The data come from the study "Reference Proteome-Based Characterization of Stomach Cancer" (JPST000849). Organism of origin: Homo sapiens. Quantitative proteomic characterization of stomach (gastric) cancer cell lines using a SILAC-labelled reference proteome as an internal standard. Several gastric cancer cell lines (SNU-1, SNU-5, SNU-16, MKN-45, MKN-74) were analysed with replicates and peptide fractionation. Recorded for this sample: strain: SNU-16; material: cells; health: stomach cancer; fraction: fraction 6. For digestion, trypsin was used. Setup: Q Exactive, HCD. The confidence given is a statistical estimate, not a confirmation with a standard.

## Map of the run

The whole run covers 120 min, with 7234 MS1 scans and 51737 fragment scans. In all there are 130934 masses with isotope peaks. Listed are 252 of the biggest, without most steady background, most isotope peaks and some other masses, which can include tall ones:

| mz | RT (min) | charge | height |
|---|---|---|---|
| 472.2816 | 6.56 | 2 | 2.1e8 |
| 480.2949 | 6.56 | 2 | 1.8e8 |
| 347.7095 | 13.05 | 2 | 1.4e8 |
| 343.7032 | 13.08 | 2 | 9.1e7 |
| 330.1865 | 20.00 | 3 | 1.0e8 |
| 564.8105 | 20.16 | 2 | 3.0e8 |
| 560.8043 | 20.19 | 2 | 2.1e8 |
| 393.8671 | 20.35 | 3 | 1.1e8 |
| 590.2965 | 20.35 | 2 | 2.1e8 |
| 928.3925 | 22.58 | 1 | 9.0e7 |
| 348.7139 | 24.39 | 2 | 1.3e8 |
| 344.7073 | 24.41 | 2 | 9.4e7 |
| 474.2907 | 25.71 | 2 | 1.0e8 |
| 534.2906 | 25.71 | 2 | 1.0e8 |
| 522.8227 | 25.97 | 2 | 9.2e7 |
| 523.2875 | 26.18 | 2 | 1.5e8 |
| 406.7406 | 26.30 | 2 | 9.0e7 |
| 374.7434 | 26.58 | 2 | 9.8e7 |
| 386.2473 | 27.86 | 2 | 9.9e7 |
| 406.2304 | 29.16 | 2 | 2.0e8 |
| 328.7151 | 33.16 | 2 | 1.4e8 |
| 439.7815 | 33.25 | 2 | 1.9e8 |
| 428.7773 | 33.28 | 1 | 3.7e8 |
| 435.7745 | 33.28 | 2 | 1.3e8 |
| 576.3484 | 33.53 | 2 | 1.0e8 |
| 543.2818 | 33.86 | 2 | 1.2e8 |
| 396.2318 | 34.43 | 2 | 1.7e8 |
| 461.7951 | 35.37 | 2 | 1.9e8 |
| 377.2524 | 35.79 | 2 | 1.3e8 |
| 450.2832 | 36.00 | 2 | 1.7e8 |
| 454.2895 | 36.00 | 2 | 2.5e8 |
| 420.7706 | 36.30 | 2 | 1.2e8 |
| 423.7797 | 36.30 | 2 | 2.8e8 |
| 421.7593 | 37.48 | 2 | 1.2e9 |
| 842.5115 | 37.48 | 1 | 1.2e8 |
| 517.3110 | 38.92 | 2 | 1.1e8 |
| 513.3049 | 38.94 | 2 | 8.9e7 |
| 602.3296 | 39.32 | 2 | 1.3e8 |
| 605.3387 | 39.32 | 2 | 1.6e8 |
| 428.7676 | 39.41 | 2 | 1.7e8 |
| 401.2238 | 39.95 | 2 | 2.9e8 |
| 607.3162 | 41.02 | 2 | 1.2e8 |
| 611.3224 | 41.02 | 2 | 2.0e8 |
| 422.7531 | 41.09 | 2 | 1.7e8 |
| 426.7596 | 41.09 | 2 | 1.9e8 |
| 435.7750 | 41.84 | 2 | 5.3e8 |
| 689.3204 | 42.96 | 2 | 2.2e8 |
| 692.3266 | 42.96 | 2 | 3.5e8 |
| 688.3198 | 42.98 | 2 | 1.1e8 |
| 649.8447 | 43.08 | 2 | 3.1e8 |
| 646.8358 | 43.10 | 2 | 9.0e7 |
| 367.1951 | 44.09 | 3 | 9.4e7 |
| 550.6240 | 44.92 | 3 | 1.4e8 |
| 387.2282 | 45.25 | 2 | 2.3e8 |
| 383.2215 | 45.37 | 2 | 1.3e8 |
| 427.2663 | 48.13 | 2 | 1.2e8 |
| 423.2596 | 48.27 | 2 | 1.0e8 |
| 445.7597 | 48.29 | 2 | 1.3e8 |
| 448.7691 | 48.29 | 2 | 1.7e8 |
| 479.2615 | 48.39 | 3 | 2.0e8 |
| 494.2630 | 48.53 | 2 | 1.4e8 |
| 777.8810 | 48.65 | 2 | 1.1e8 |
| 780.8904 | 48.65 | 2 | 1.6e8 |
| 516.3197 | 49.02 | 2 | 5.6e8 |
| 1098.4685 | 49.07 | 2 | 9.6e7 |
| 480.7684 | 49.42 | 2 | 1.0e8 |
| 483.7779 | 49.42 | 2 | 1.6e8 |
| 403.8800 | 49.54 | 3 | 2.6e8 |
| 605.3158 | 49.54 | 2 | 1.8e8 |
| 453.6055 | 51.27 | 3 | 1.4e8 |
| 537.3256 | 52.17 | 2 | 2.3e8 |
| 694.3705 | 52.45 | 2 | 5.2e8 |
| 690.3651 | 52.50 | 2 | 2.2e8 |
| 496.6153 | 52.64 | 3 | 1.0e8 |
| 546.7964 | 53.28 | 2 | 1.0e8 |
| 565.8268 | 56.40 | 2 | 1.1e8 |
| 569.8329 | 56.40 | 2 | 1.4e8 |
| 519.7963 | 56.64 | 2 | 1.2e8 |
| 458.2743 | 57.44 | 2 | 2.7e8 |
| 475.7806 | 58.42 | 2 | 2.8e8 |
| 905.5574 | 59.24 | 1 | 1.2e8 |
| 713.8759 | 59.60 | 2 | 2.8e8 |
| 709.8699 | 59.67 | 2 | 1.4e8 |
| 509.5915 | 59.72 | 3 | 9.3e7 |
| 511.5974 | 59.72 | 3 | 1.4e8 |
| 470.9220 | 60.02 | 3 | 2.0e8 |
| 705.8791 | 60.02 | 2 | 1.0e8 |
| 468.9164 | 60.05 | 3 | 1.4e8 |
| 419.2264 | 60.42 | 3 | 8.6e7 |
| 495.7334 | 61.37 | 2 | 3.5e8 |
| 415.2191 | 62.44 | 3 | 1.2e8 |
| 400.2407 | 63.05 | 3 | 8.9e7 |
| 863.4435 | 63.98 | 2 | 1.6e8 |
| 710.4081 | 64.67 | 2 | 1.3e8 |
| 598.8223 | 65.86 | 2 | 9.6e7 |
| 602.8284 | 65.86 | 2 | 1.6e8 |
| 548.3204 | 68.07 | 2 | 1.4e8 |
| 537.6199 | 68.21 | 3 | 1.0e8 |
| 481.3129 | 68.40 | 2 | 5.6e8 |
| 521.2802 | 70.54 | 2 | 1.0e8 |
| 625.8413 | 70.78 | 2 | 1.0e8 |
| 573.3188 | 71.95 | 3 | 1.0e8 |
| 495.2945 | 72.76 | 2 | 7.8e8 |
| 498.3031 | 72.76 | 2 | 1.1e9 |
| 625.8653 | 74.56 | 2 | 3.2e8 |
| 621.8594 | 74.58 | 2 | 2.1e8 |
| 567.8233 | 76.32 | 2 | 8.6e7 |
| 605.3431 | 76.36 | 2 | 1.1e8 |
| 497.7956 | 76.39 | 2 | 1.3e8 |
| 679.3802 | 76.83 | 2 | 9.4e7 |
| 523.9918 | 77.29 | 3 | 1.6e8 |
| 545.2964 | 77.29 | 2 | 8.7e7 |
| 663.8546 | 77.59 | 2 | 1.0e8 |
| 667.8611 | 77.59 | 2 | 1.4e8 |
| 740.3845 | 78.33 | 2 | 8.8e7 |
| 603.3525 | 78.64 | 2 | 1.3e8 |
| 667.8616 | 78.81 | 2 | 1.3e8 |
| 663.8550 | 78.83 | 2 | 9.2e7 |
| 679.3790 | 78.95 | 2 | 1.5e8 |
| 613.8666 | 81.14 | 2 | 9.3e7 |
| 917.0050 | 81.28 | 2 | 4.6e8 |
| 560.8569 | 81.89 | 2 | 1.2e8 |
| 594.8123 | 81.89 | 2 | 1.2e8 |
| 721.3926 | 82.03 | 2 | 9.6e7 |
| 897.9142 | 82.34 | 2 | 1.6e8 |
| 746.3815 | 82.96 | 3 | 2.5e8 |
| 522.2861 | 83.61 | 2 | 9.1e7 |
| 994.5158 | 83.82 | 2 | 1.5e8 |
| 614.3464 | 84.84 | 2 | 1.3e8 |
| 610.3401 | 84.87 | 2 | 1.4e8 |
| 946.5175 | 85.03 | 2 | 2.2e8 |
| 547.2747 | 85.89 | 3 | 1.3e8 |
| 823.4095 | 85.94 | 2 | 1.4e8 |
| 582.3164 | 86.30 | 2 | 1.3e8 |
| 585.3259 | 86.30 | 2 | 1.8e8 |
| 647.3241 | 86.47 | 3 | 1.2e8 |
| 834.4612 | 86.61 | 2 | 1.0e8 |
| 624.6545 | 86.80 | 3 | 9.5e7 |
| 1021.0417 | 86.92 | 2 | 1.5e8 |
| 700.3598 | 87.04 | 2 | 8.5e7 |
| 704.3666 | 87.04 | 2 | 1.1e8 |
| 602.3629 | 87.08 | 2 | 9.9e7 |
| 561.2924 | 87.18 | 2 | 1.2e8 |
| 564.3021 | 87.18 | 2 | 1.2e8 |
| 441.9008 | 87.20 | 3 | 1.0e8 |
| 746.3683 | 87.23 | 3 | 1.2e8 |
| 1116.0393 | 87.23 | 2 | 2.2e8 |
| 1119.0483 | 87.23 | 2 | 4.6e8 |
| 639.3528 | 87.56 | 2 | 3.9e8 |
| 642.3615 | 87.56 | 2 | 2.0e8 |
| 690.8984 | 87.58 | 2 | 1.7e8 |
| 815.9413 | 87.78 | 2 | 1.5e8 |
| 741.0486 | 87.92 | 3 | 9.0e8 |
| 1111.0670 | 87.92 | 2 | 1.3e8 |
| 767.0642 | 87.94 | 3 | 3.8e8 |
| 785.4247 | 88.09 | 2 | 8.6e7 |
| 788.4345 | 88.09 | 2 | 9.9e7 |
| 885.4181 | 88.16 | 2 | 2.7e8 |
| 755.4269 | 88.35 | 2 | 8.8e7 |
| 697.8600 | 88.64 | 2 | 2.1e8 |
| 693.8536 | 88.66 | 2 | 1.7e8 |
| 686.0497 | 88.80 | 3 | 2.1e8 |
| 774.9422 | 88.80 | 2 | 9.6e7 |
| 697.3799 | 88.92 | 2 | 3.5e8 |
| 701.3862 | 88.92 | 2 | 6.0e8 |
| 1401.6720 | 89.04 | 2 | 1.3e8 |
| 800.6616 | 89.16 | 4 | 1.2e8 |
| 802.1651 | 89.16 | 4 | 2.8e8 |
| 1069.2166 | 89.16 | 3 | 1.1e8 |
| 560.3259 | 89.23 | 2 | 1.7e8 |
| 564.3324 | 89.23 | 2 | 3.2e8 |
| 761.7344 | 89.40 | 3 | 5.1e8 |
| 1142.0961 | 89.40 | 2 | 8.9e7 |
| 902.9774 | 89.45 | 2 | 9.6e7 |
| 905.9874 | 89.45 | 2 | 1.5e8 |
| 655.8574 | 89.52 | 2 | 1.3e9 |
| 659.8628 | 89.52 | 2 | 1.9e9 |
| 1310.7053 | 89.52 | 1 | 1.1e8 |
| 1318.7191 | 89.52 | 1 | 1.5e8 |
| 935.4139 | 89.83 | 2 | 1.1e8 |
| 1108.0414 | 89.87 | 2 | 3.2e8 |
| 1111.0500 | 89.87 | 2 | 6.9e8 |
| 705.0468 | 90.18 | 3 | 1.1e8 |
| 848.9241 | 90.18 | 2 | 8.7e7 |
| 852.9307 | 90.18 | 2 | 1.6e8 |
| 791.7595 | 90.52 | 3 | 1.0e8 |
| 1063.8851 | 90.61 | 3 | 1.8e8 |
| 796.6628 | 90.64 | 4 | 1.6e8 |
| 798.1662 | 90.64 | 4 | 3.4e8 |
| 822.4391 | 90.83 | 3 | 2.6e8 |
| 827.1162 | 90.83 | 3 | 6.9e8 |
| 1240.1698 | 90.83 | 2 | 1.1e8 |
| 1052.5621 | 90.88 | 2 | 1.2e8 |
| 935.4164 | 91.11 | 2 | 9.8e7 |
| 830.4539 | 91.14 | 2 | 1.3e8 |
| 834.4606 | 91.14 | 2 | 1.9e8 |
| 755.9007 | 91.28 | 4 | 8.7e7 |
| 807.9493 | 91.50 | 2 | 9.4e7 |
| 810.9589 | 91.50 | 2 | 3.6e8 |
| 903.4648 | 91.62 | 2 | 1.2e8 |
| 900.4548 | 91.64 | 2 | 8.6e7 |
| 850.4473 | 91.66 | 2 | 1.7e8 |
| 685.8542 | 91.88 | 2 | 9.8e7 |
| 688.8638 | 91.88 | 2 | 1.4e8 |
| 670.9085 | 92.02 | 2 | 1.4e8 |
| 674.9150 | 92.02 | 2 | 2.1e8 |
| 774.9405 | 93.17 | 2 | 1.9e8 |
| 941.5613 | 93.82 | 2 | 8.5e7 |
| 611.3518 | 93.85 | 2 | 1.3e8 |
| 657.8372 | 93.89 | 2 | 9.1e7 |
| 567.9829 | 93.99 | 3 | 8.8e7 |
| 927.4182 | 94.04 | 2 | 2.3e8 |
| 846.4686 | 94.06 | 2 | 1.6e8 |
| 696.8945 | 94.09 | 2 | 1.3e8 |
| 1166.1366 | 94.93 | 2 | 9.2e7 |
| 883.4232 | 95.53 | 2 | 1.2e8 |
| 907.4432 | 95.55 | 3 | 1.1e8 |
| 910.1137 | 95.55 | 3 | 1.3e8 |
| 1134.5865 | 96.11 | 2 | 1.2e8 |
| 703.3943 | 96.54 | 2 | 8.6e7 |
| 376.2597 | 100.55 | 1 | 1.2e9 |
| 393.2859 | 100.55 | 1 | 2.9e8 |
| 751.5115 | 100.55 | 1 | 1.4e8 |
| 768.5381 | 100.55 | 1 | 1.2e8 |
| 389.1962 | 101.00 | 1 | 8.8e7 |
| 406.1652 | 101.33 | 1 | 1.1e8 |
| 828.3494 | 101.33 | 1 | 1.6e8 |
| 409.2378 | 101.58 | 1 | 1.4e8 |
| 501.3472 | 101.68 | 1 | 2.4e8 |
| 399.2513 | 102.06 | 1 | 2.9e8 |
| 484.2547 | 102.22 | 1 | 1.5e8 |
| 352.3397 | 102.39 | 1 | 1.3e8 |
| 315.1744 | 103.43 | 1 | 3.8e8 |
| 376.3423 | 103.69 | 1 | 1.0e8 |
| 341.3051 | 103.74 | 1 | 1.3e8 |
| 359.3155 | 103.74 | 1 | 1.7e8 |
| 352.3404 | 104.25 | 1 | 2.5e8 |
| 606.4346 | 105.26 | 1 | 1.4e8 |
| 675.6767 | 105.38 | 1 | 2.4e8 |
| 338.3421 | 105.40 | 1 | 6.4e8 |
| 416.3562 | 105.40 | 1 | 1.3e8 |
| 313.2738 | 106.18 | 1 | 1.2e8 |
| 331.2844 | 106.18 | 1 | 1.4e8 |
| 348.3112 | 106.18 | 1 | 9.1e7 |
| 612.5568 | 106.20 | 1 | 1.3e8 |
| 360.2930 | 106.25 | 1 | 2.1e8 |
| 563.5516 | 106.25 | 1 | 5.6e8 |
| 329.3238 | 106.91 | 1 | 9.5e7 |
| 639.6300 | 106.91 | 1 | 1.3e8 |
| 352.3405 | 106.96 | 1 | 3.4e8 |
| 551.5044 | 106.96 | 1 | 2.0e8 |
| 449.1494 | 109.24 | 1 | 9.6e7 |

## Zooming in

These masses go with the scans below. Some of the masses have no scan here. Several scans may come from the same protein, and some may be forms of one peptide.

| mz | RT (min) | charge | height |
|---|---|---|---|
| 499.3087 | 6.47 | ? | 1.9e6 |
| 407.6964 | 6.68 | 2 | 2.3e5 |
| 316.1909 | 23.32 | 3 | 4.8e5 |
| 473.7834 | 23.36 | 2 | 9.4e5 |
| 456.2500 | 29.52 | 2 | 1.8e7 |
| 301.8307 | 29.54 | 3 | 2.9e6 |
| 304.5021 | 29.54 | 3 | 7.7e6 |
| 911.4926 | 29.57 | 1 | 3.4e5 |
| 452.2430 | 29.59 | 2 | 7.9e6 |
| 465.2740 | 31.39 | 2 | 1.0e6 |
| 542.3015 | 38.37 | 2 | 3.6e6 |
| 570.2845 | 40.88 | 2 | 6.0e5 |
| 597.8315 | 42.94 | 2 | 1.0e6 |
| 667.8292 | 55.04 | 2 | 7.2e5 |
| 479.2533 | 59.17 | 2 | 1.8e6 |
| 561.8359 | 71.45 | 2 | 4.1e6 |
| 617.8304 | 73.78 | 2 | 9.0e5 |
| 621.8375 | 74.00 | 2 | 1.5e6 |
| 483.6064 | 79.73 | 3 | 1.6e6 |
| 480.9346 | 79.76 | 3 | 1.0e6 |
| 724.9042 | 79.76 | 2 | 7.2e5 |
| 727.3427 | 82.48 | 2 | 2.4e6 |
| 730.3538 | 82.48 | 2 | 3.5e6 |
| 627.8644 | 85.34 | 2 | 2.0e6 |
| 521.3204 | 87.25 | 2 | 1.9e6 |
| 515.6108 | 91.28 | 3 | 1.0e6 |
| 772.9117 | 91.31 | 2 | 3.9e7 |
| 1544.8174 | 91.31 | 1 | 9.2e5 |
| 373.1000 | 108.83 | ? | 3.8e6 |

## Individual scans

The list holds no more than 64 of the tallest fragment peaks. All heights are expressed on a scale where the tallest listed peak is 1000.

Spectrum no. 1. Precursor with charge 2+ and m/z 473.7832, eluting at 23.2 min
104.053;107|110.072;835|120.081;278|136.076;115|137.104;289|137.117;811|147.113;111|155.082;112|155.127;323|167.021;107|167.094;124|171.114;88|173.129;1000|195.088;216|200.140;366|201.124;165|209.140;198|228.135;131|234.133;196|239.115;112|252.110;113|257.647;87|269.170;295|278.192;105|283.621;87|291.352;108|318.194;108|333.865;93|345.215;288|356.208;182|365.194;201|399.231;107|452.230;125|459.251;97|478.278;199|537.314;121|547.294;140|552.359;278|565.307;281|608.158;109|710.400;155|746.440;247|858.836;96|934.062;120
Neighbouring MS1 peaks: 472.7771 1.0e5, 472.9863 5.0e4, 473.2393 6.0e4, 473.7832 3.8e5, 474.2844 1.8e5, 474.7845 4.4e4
Fragment annotation:
173.129,a2+
110.072,immonium H
137.117,y1-H2O+
200.140,int IN-CO
155.127,y1+
269.170,y2+
345.215,y6++
565.307,b6+
552.359,y5+
746.440,y7+
195.088,int GH
365.194,int LGHG
201.124,b2+
547.294,b6-H2O+
228.135,int IN
452.230,b5+
167.094,int GH-CO
537.314,a6+
252.110,int GHG
171.114,int LG
First choice: SLGHGLINK[Label:13C(6)15N(2)], 99%

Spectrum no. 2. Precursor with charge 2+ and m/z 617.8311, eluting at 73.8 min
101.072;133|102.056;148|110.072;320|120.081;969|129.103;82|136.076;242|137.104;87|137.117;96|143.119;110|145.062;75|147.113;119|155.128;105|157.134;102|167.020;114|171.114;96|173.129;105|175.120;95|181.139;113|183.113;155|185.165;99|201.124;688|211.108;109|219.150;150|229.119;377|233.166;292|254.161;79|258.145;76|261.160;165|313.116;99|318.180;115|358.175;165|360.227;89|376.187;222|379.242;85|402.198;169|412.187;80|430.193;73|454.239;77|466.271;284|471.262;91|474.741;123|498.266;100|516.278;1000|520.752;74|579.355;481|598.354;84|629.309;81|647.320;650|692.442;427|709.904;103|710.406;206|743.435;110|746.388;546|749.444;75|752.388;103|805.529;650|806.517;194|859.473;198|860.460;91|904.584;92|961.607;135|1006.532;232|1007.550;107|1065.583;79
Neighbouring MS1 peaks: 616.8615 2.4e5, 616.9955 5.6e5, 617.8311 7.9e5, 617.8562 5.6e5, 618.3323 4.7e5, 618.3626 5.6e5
Fragment annotation:
516.278,y6+
120.081,immonium F
201.124,a2+
647.320,y7+
746.388,y8+
229.119,b2+
233.166,int FL-CO
1006.532,y10+
376.187,b3+
859.473,y9+
402.198,y5-NH3+
358.175,b3-H2O+
261.160,int FL
102.056,a1+
147.113,y1+
318.180,y4+
211.108,b2-H2O+
498.266,y6-H2O+
471.262,b4-H2O+
360.227,int VFL
129.103,y1-H2O+
629.309,y7-H2O+
First choice: EVFLVMPTGGGK, 99%

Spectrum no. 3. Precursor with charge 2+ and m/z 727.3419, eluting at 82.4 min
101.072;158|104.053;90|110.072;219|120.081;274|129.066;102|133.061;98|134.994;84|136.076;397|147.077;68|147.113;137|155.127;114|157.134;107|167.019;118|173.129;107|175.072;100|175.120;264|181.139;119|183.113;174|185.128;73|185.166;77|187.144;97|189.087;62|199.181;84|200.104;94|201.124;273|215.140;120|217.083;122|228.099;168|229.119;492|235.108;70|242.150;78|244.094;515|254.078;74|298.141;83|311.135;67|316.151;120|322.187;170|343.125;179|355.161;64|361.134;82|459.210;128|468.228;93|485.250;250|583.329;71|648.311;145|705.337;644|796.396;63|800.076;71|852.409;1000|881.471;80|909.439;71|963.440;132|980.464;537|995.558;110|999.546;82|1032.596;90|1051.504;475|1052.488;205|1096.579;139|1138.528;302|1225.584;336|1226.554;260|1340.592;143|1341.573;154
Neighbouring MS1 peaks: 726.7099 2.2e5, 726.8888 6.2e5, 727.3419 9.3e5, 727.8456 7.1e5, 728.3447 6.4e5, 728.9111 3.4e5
Fragment annotation:
852.409,y6+
705.337,y5+
980.464,y7+
229.119,b2+
1051.504,y8+
136.076,immonium Y
1225.584,y10+
1138.528,y9+
120.081,immonium F
201.124,a2+
175.120,y1+
485.250,y3+
322.187,y2+
101.072,immonium Q
648.311,y4+
1340.592,y11+
963.440,y7-NH3+
316.151,b3+
175.072,int SS
200.104,int AQ
468.228,y3-NH3+
298.141,b3-H2O+
361.134,int DSSA
147.077,int SS-CO
First choice: LDSSAQFGYYFR, 99%

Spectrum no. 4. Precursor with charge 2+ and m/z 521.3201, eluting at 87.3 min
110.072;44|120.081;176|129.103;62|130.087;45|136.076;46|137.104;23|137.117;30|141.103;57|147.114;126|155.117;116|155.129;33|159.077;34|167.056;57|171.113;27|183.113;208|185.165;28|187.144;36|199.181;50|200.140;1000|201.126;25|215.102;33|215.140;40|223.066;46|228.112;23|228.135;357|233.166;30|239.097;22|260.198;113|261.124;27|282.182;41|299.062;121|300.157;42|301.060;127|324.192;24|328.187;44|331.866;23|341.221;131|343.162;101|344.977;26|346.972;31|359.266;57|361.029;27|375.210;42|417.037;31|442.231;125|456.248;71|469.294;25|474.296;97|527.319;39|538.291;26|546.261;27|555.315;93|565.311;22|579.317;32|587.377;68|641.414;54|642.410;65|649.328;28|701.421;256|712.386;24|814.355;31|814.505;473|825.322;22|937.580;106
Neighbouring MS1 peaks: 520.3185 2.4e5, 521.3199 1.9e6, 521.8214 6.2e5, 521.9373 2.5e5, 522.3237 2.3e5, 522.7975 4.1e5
Fragment annotation:
200.140,a2+
814.505,y7+
228.135,b2+
701.421,y6+
341.221,b3+
147.114,y1+
442.231,int NLDV
260.198,y2+
343.162,int NLD
474.296,y4+
456.248,int LNLD
587.377,y5+
129.103,y1-H2O+
359.266,y3+
130.087,y1-NH3+
328.187,int LDV
215.102,int DV
324.192,b3-NH3+
First choice: NLLNLDVIK, 99%

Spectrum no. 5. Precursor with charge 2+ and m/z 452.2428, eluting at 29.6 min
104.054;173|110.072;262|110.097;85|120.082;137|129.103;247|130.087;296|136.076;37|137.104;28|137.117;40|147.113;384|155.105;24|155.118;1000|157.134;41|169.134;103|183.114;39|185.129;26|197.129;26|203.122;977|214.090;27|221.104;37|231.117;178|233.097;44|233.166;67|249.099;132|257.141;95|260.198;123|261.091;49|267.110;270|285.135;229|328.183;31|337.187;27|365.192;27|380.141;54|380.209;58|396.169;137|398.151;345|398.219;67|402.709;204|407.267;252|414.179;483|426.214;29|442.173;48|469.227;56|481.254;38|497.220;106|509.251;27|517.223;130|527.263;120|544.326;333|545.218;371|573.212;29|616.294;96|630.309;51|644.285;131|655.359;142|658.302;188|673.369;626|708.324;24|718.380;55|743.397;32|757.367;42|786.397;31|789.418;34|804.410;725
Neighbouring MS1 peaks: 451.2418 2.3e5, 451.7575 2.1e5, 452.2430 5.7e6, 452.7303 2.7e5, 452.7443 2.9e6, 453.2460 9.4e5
Fragment annotation:
203.122,a2+
804.410,y6+
673.369,y5+
414.179,int EHF
147.113,y1+
545.218,int MEHF
398.151,int MEH
544.326,y4+
130.087,y1-NH3+
267.110,int EH
110.072,immonium H
407.267,y3+
129.103,y1-H2O+
285.135,int HF
402.709,y6++
231.117,b2+
104.054,immonium M
655.359,y5-H2O+
120.082,immonium F
396.169,int EHF-H2O
249.099,int EH-H2O
644.285,b5+
260.198,y2+
527.263,int EHFI
497.220,b4+
616.294,a5+
257.141,int HF-CO
398.219,int HFI
469.227,a4+
380.141,int MEH-H2O
261.091,int ME
233.097,int ME-CO
757.367,b6+
786.397,y6-H2O+
328.183,y5-H2O++
337.187,y5++
First choice: VMEHFIK, 99%

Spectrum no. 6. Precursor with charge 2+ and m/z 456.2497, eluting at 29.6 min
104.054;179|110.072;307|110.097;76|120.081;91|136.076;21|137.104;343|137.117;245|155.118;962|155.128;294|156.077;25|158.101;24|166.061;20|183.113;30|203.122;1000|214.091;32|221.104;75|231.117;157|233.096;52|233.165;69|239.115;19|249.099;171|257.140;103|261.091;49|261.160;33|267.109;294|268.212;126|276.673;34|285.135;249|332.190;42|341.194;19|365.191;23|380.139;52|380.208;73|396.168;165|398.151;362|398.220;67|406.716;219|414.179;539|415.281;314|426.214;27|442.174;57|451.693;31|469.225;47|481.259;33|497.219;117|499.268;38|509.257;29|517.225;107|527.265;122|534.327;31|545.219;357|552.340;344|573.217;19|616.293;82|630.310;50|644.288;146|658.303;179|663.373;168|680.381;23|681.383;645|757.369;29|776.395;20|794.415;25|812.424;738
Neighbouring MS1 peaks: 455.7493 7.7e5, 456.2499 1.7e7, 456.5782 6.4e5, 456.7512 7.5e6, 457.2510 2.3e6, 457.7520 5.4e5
Compared with scan 5, the neutral mass is about 8.01 Da heavier. Recurring here: scan 5's b2+, b4+, b5+ and b6+. Moved by the same mass: scan 5's y1+ to 155.128, y2+ to 268.212, y3+ to 415.281, y4+ to 552.340, y5+ to 681.383.
Fragment annotation:
203.122,a2+
812.424,y6+
681.383,y5+
414.179,int EHF
398.151,int MEH
545.219,int MEHF
552.340,y4+
415.281,y3+
110.072,immonium H
155.128,y1+
267.109,int EH
285.135,int HF
137.117,y1-H2O+
406.716,y6++
104.054,immonium M
249.099,int EH-H2O
663.373,y5-H2O+
396.168,int EHF-H2O
231.117,b2+
644.288,b5+
268.212,y2+
527.265,int EHFI
497.219,b4+
257.140,int HF-CO
120.081,immonium F
616.293,a5+
233.165,int FI-CO
398.220,int HFI
380.139,int MEH-H2O
233.096,int ME-CO
261.091,int ME
469.225,a4+
332.190,y5-H2O++
276.673,y4++
261.160,int FI
534.327,y4-H2O+
757.369,b6+
794.415,y6-H2O+
239.115,int EH-CO
341.194,y5++
First choice: VMEHFIK[Label:13C(6)15N(2)], 99%

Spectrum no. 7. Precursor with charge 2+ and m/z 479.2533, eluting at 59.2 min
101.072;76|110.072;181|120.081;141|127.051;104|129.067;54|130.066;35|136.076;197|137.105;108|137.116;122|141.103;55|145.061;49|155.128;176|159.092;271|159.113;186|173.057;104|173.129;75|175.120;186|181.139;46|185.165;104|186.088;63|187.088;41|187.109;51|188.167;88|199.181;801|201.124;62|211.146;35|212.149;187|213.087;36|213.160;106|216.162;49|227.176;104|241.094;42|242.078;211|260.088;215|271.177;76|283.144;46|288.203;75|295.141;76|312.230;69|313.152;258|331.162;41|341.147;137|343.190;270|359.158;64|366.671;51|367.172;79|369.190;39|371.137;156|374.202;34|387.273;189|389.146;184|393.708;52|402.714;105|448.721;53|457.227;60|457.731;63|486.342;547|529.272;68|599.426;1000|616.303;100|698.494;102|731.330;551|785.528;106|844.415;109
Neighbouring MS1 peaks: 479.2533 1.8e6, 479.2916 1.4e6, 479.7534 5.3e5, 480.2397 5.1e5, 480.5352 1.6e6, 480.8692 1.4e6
Fragment annotation:
199.181,a2+
731.330,y6+
159.092,immonium W
343.190,y3+
212.149,y2+
389.146,int DSW
155.128,y1+
371.137,int DSW-H2O
137.116,y1-H2O+
844.415,y7+
227.176,b2+
616.303,y5+
529.272,y4+
First choice: LIDSWMGK[Label:13C(6)15N(2)], 99%

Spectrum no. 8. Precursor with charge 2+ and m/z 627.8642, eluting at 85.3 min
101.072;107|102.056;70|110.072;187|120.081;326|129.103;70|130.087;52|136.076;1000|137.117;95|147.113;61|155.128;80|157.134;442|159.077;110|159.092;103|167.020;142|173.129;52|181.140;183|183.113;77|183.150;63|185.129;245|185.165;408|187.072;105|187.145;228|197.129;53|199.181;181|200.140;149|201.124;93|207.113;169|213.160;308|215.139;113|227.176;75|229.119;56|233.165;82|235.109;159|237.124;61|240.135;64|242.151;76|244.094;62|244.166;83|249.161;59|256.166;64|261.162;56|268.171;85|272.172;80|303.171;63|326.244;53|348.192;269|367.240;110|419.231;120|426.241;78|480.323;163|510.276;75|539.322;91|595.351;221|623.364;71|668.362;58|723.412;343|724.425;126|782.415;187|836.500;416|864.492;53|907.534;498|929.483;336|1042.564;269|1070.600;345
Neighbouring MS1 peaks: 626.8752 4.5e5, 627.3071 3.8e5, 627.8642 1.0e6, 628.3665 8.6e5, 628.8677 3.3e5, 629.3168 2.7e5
Fragment annotation:
136.076,immonium Y
907.534,y8+
157.134,a2+
836.500,y7+
185.165,int IV-CO
1070.600,y9+
723.412,y6+
213.160,int IV
348.192,b3+
185.129,b2+
595.351,y5+
181.140,y1+
207.113,int YA-CO
480.323,y4+
235.109,int YA
419.231,b4+
367.240,y3+
101.072,immonium Q
201.124,int DI-CO
268.171,y2+
242.151,int LQ
244.094,int QD
229.119,int DI
First choice: ALYALQDIVSR[Label:13C(6)], 99%

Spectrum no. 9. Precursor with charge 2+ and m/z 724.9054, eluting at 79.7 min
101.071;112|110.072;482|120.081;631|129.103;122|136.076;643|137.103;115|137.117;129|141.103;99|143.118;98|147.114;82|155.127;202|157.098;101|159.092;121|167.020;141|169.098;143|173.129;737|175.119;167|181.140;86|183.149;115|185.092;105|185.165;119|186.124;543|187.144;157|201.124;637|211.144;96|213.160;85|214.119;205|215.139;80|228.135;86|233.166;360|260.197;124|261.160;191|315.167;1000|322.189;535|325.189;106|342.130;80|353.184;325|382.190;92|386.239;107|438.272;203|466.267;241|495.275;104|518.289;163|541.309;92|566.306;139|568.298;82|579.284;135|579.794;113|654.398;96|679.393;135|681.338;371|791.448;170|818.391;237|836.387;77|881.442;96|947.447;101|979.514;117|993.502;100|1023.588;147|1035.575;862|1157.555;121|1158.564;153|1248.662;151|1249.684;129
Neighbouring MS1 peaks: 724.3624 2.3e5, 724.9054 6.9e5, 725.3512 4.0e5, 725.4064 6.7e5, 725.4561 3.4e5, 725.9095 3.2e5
Fragment annotation:
315.167,b3+
1035.575,y9+
173.129,a2+
201.124,b2+
120.081,immonium F
322.189,int HLA
110.072,immonium H
155.127,y1+
791.448,y7+
518.289,y9++
566.306,int PFHLA
679.393,int PFHLAL
137.117,y1-H2O+
495.275,int PFHL
654.398,y6+
382.190,int PFH
541.309,y5+
First choice: TVNVPFHLALSDK[Label:13C(6)15N(2)], 99%

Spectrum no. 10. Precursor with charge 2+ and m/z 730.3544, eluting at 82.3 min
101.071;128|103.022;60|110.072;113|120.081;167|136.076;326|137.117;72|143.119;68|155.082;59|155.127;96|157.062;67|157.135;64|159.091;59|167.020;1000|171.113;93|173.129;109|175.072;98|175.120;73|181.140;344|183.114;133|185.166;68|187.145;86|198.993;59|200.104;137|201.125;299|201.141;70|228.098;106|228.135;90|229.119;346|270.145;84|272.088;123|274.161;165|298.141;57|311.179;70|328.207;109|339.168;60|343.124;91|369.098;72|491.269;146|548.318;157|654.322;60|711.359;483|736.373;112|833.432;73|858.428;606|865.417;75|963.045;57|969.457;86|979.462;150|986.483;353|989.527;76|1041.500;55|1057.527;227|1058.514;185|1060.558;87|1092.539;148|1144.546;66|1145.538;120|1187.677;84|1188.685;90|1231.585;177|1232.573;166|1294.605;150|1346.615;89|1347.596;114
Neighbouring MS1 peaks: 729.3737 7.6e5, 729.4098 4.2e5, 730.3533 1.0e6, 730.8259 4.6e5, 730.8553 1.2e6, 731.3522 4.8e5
Compared with scan 3, this peptide measures about 6.03 Da heavier. Recurring here: that scan's b2+. Moved by the same mass: scan 3's y1+ to 181.140, y2+ to 328.207, y3+ to 491.269, y5+ to 711.359, y6+ to 858.428.
Fragment annotation:
858.428,y6+
711.359,y5+
986.483,y7+
229.119,b2+
181.140,y1+
136.076,immonium Y
201.125,a2+
1057.527,y8+
1231.585,y10+
120.081,immonium F
491.269,y3+
200.104,int AQ
101.071,immonium Q
328.207,y2+
175.072,int SS
1346.615,y11+
969.457,y7-NH3+
311.179,y2-NH3+
157.062,int SS-H2O
1144.546,y9+
298.141,b3-H2O+
First choice: LDSSAQFGYYFR[Label:13C(6)], 99%

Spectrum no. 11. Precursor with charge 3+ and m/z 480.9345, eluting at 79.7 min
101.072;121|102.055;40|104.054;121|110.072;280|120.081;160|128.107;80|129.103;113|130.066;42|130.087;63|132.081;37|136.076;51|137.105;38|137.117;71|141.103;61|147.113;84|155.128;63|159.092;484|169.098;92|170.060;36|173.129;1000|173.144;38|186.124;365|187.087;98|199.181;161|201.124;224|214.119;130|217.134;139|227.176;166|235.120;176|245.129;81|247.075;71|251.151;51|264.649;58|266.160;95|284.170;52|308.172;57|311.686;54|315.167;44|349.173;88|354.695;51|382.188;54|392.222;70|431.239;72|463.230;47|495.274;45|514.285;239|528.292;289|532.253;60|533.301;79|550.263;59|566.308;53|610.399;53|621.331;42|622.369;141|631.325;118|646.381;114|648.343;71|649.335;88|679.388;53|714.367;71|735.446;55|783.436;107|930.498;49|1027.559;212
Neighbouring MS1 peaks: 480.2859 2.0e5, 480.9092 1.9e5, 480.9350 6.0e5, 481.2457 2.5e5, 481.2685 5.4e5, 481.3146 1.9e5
Against scan 9, this peptide measures about 8.01 Da lighter. Recurring here: that scan's b2+ and b3+. Shifted by that mass, divided by the ion's charge: that scan's y1+ to 147.113, y6+ to 646.381, y7+ to 783.436, y9+ to 1027.559, y9++ to 514.285.
Fragment annotation:
173.129,a2+
110.072,immonium H
514.285,y9++
201.124,b2+
1027.559,y9+
120.081,immonium F
646.381,y6+
129.103,y1-H2O+
783.436,y7+
349.173,y3+
147.113,y1+
392.222,y7++
130.087,y1-NH3+
382.188,int PFH
566.308,int PFHLA
930.498,y8+
495.274,int PFHL
315.167,b3+
First choice: TVNVPFHLALSDK, 99%

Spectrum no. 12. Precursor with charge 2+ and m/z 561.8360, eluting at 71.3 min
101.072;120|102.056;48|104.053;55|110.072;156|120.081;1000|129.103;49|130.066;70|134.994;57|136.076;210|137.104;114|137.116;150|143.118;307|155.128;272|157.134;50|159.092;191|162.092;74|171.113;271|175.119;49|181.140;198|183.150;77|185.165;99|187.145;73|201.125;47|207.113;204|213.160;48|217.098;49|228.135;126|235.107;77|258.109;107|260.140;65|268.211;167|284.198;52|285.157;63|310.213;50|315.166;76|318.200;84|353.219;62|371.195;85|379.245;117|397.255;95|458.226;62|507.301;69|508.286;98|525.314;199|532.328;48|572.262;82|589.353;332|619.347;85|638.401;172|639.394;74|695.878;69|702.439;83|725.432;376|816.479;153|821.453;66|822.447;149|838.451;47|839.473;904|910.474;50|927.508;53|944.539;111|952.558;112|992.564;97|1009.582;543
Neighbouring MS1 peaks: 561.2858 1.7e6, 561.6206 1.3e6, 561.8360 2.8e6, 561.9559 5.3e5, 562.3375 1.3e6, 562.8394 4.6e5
Fragment annotation:
839.473,y7+
1009.582,y9+
725.432,y6+
143.118,a2+
155.128,y1+
171.113,b2+
525.314,y4+
638.401,y5+
268.211,y2+
137.116,y1-H2O+
822.447,y7-NH3+
228.135,int IN
101.072,immonium Q
379.245,y3-H2O+
952.558,y8+
258.109,int QE
508.286,y4-NH3+
992.564,y9-NH3+
397.255,y3+
371.195,int LQE
315.166,int INS
507.301,y4-H2O+
285.157,int GIN
458.226,int SLQE
284.198,b3+
102.056,immonium E
201.125,int SL
First choice: LGINSLQELK[Label:13C(6)15N(2)], 99%

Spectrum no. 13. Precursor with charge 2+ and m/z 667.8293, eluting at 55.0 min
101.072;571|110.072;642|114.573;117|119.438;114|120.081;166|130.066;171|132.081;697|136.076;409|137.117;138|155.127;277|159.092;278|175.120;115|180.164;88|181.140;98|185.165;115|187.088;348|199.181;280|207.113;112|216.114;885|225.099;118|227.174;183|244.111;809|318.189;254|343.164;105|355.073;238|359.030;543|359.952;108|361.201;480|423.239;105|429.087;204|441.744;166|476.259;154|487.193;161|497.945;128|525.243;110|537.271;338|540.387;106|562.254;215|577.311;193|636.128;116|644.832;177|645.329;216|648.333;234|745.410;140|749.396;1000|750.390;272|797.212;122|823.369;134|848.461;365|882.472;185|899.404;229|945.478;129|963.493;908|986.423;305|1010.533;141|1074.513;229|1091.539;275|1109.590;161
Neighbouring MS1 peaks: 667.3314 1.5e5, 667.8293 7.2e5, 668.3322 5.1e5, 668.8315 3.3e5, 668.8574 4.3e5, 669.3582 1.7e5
Fragment annotation:
749.396,y7+
963.493,y9+
216.114,a2+
244.111,b2+
101.072,immonium Q
136.076,immonium Y
848.461,y8+
537.271,y10-H2O++
159.092,immonium W
155.127,y1+
1091.539,y10+
318.189,y2+
648.333,y6+
1074.513,y10-NH3+
577.311,y5+
487.193,b4+
476.259,y4+
137.117,y1-H2O+
945.478,y9-H2O+
343.164,int QDV
First choice: GWQDVTATSAYK[Label:13C(6)15N(2)], 99%

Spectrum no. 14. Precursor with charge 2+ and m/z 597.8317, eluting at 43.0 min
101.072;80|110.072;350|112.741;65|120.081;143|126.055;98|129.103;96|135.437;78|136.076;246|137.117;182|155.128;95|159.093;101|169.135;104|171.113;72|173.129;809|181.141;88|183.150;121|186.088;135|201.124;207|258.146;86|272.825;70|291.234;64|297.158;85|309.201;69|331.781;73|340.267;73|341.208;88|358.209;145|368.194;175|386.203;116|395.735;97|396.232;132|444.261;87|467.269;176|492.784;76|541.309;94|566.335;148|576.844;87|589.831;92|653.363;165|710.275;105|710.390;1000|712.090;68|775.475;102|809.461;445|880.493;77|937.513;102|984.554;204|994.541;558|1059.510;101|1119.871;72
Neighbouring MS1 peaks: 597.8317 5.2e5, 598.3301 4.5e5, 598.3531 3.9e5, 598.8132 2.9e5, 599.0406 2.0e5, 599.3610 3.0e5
Fragment annotation:
710.390,y8+
173.129,a2+
994.541,y12+
809.461,y9+
201.124,b2+
467.269,y5+
368.194,b5-H2O+
653.363,y7+
566.335,y6+
358.209,a5+
186.088,int GGA
396.232,y4+
386.203,b5+
937.513,y11+
181.141,y1+
258.146,b3+
297.158,b4-H2O+
880.493,y10+
171.113,int LG
309.201,y3+
First choice: SLGGAVGSVASGAR[Label:13C(6)], 99%

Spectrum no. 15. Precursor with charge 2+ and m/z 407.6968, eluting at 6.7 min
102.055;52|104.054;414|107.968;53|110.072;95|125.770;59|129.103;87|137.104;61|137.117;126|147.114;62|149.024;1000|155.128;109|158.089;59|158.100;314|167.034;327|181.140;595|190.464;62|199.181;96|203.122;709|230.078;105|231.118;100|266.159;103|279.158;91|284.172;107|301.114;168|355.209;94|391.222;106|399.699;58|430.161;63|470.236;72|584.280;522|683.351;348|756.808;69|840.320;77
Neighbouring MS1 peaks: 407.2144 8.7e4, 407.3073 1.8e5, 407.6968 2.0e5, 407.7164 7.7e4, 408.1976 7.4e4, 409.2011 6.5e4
Fragment annotation:
203.122,a2+
584.280,y5+
104.054,immonium M
683.351,y6+
301.114,int NDA
137.117,y1-H2O+
155.128,y1+
284.172,y2+
230.078,int ND
266.159,y2-H2O+
231.118,b2+
355.209,y3+
470.236,y4+
430.161,int NDAE
102.055,immonium E
First choice: MVNDAEK[Label:13C(6)15N(2)], 99%

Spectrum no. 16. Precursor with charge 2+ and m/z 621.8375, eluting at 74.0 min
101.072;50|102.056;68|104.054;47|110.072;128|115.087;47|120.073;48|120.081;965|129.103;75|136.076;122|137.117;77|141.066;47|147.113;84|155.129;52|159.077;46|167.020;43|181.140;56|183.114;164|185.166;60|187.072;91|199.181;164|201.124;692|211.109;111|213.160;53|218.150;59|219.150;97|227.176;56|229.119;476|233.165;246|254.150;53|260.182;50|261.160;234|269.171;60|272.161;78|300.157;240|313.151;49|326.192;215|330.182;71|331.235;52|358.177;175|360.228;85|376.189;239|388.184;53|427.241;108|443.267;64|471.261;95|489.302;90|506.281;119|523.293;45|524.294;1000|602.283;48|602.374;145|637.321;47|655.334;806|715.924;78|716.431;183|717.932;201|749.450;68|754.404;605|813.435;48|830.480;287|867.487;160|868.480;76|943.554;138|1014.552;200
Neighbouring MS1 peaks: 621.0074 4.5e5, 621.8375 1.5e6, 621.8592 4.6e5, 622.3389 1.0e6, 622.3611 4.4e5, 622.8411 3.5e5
Against scan 2, the neutral mass is about 8.01 Da heavier. Recurring here: scan 2's b2+ and b3+. Shifted by that mass: that scan's y1+ to 155.129, y4+ to 326.192, y6+ to 524.294, y7+ to 655.334, y8+ to 754.404.
Fragment annotation:
524.294,y6+
120.081,immonium F
655.334,y7+
201.124,a2+
754.404,y8+
229.119,b2+
233.165,int FL-CO
376.189,b3+
261.160,int FL
326.192,y4+
1014.552,y10+
358.177,b3-H2O+
867.487,y9+
506.281,y6-H2O+
211.109,b2-H2O+
427.241,y5+
471.261,b4-H2O+
360.228,int VFL
137.117,y1-H2O+
102.056,a1+
185.166,int LV-CO
269.171,y3+
213.160,int LV
155.129,y1+
313.151,int PTGG
141.066,int TG-H2O
104.054,immonium M
637.321,y7-H2O+
159.077,int TG
First choice: EVFLVMPTGGGK[Label:13C(6)15N(2)], 99%

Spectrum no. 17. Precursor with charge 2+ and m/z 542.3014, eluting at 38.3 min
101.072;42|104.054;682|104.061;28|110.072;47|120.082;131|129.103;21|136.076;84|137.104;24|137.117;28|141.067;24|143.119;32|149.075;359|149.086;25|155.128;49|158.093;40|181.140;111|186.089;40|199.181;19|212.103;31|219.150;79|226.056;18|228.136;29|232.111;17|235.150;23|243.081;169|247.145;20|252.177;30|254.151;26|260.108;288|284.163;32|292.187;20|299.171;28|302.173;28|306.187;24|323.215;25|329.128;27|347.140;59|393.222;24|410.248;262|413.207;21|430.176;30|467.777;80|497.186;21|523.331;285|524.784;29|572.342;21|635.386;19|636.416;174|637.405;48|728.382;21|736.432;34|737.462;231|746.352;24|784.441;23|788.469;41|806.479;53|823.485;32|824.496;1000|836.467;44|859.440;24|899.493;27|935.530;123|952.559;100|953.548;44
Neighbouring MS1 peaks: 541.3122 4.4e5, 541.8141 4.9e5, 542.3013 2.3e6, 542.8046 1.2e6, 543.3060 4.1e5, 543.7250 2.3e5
Fragment annotation:
824.496,y8+
104.054,immonium M
260.108,b2+
523.331,y5+
410.248,y4+
737.462,y7+
636.416,y6+
243.081,b2-NH3+
935.530,y9-NH3+
181.140,y1+
952.559,y9+
467.777,y9-H2O++
347.140,b3+
806.479,y8-H2O+
101.072,immonium Q
284.163,int STL-H2O
430.176,b4-H2O+
252.177,y2+
302.173,int STL
329.128,b3-H2O+
323.215,y3+
393.222,y4-NH3+
306.187,y3-NH3+
235.150,y2-NH3+
232.111,a2+
First choice: MQSTLISAAR[Label:13C(6)], 99%

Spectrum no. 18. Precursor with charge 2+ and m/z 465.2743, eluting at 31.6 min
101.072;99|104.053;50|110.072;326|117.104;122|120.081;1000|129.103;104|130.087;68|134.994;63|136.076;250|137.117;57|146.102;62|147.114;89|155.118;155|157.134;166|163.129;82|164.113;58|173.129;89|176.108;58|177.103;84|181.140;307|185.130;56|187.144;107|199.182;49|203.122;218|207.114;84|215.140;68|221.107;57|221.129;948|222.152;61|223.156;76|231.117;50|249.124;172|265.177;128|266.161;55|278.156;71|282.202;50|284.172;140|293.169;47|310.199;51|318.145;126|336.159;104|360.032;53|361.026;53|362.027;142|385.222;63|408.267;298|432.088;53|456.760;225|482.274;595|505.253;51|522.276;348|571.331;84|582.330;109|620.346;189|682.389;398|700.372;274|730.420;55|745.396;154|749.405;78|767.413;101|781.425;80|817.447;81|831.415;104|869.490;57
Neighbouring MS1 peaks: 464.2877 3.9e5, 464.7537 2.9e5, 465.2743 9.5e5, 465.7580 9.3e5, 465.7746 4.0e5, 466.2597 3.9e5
Fragment annotation:
120.081,immonium F
522.276,b4+
181.140,y1+
408.267,y3+
456.760,p-NH3++
620.346,y5+
767.413,y6+
163.129,y1-H2O+
749.405,b6+
278.156,y2-NH3+
164.113,y1-NH3+
505.253,b4-NH3+
310.199,b2+
282.202,a2+
293.169,b2-NH3+
First choice: R[Label:13C(6)]FPDLNR[Label:13C(6)], 95%

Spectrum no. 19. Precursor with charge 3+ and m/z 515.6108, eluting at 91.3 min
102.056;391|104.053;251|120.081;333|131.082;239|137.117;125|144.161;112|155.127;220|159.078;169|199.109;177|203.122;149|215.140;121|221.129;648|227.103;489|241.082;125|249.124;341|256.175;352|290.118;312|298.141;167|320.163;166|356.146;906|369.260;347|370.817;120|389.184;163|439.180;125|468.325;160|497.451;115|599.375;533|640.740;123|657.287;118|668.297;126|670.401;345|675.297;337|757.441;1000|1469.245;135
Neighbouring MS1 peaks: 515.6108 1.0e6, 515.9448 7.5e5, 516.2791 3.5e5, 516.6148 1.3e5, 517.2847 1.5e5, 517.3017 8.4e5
Fragment annotation:
757.441,y7+
356.146,int PEE
221.129,a2+
599.375,y5+
227.103,int PE
102.056,immonium E
256.175,y2+
369.260,y3+
670.401,y6+
249.124,b2+
675.297,b6+
120.081,immonium F
290.118,int SAM
104.053,immonium M
131.082,int SA-CO
155.127,y1+
199.109,int PE-CO
159.078,int SA
298.141,int APE
320.163,b3+
389.184,int SAMV
468.325,y4+
137.117,y1-H2O+
215.140,int LT
657.287,b6-H2O+
First choice: TFAPEEISAMVLTK[Label:13C(6)15N(2)], 99%

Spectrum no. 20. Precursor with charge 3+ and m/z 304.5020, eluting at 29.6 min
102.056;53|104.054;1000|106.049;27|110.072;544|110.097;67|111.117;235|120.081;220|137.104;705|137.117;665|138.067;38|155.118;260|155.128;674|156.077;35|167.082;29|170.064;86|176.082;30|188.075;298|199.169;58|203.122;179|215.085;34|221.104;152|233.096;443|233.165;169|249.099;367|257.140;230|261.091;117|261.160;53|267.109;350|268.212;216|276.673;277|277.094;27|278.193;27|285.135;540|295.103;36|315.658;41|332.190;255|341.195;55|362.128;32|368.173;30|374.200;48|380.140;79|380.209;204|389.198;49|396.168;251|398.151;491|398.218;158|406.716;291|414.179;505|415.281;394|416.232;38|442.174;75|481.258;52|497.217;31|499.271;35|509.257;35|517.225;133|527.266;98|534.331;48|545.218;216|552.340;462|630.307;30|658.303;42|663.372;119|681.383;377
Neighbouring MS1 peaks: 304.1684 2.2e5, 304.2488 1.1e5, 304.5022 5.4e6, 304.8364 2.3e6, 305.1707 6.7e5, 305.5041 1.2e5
Same neutral mass as scan 6, in a different charge state and at about the same time. Shared peaks include scan 6's y1+, y2+, y3+, y4+, y4++, y5+, y5++ and y6++.
Fragment annotation:
104.054,immonium M
155.128,y1+
137.117,y1-H2O+
110.072,immonium H
414.179,int EHF
398.151,int MEH
552.340,y4+
415.281,y3+
681.383,y5+
406.716,y6++
276.673,y4++
332.190,y5-H2O++
396.168,int EHF-H2O
120.081,immonium F
268.212,y2+
545.218,int MEHF
203.122,a2+
398.218,int HFI
663.372,y5-H2O+
527.266,int EHFI
380.140,int MEH-H2O
341.195,y5++
102.056,immonium E
534.331,y4-H2O+
497.217,b4+
First choice: VMEHFIK[Label:13C(6)15N(2)], 99%

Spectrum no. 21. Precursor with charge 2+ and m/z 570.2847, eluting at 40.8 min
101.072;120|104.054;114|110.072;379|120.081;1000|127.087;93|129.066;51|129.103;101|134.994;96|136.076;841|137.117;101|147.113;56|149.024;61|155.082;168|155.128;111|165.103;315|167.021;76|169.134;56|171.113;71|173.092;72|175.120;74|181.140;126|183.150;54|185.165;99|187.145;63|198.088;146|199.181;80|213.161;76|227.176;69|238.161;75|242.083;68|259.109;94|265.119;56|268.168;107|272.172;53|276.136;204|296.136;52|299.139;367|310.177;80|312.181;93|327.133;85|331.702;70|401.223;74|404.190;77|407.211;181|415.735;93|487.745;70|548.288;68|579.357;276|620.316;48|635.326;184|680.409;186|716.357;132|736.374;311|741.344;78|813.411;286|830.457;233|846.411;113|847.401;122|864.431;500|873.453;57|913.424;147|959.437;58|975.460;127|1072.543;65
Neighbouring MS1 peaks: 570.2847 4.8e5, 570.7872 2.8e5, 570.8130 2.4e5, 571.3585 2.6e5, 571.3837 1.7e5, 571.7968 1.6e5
Fragment annotation:
120.081,immonium F
136.076,immonium Y
864.431,y7+
736.374,y6+
276.136,b2+
635.326,y5+
975.460,y8-NH3+
181.140,y1+
847.401,y7-NH3+
101.072,immonium Q
846.411,y7-H2O+
259.109,b2-NH3+
404.190,b3+
238.161,y2+
401.223,y3+
487.745,y8-H2O++
548.288,y4+
959.437,b8+
First choice: FQQTSFYGR[Label:13C(6)], 99%

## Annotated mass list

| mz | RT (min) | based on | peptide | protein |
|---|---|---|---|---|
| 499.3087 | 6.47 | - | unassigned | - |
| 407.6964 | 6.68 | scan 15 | MVNDAEK[Label:13C(6)15N(2)] | HSPA5 |
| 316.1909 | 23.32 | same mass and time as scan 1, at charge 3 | SLGHGLINK[Label:13C(6)15N(2)] | WDR36 |
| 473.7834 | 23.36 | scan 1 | SLGHGLINK[Label:13C(6)15N(2)] | WDR36 |
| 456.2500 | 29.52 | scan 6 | VMEHFIK[Label:13C(6)15N(2)] | HSPA5 |
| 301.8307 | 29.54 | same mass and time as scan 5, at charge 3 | VMEHFIK | HSPA5 |
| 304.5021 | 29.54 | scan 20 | VMEHFIK[Label:13C(6)15N(2)] | HSPA5 |
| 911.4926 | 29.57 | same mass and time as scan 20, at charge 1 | VMEHFIK[Label:13C(6)15N(2)] | HSPA5 |
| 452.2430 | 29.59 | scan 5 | VMEHFIK | HSPA5 |
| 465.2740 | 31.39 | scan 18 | R[Label:13C(6)]FPDLNR[Label:13C(6)] | MSH2 (or a close relative) |
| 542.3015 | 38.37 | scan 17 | MQSTLISAAR[Label:13C(6)] | MSH2 |
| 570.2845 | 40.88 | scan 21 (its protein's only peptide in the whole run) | FQQTSFYGR[Label:13C(6)] | SFXN5 (rests on one peptide) |
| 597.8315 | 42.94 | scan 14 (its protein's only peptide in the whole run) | SLGGAVGSVASGAR[Label:13C(6)] | ZNRF2 (rests on one peptide) |
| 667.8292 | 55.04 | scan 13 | GWQDVTATSAYK[Label:13C(6)15N(2)] | TPD52 |
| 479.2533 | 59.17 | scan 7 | LIDSWMGK[Label:13C(6)15N(2)] | RECQL |
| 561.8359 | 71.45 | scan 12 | LGINSLQELK[Label:13C(6)15N(2)] | TPD52 |
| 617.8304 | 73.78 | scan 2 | EVFLVMPTGGGK | RECQL |
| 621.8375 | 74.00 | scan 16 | EVFLVMPTGGGK[Label:13C(6)15N(2)] | RECQL |
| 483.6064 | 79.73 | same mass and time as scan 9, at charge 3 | TVNVPFHLALSDK[Label:13C(6)15N(2)] | RAB3GAP2 |
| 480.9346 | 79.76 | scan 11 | TVNVPFHLALSDK | RAB3GAP2 |
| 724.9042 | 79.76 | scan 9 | TVNVPFHLALSDK[Label:13C(6)15N(2)] | RAB3GAP2 |
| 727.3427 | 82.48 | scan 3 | LDSSAQFGYYFR | MSH2 |
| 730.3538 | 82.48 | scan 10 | LDSSAQFGYYFR[Label:13C(6)] | MSH2 |
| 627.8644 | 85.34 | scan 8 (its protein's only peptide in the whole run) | ALYALQDIVSR[Label:13C(6)] | PCM1 (rests on one peptide) |
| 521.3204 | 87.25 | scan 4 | NLLNLDVIK | WDR36 |
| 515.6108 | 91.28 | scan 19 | TFAPEEISAMVLTK[Label:13C(6)15N(2)] | HSPA5 |
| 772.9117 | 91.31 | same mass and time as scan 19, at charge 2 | TFAPEEISAMVLTK[Label:13C(6)15N(2)] | HSPA5 |
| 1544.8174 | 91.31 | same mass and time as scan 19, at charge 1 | TFAPEEISAMVLTK[Label:13C(6)15N(2)] | HSPA5 |
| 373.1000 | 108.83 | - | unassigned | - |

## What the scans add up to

- Scans 1 and 4: 2 peptides of WD repeat-containing protein 36 (WDR36, Q8NI36). These scans cover residues 361-369 and 708-716 of its 895 residues.
- Scans 2, 7 and 16: 2 peptides of ATP-dependent DNA helicase Q1 (RECQL, P46063). These scans cover residues 108-119 and 515-522 of its 649 residues.
- Scans 3, 10, 17 and 18: 3 peptides of DNA mismatch repair protein Msh2 (MSH2, P43246). These scans cover residues 383-389, 492-501 and 513-524 of its 934 residues. 1 of the peptides could also come from a close relative.
- Scans 5, 6, 15, 19 and 20: 3 peptides of Endoplasmic reticulum chaperone BiP (HSPA5, P11021). These scans cover residues 139-152, 262-268 and 541-547 of its 654 residues.
- Scans 12 and 13: 2 peptides of Tumor protein D52 (TPD52, P55327). These scans cover residues 111-120 and 126-137 of its 224 residues.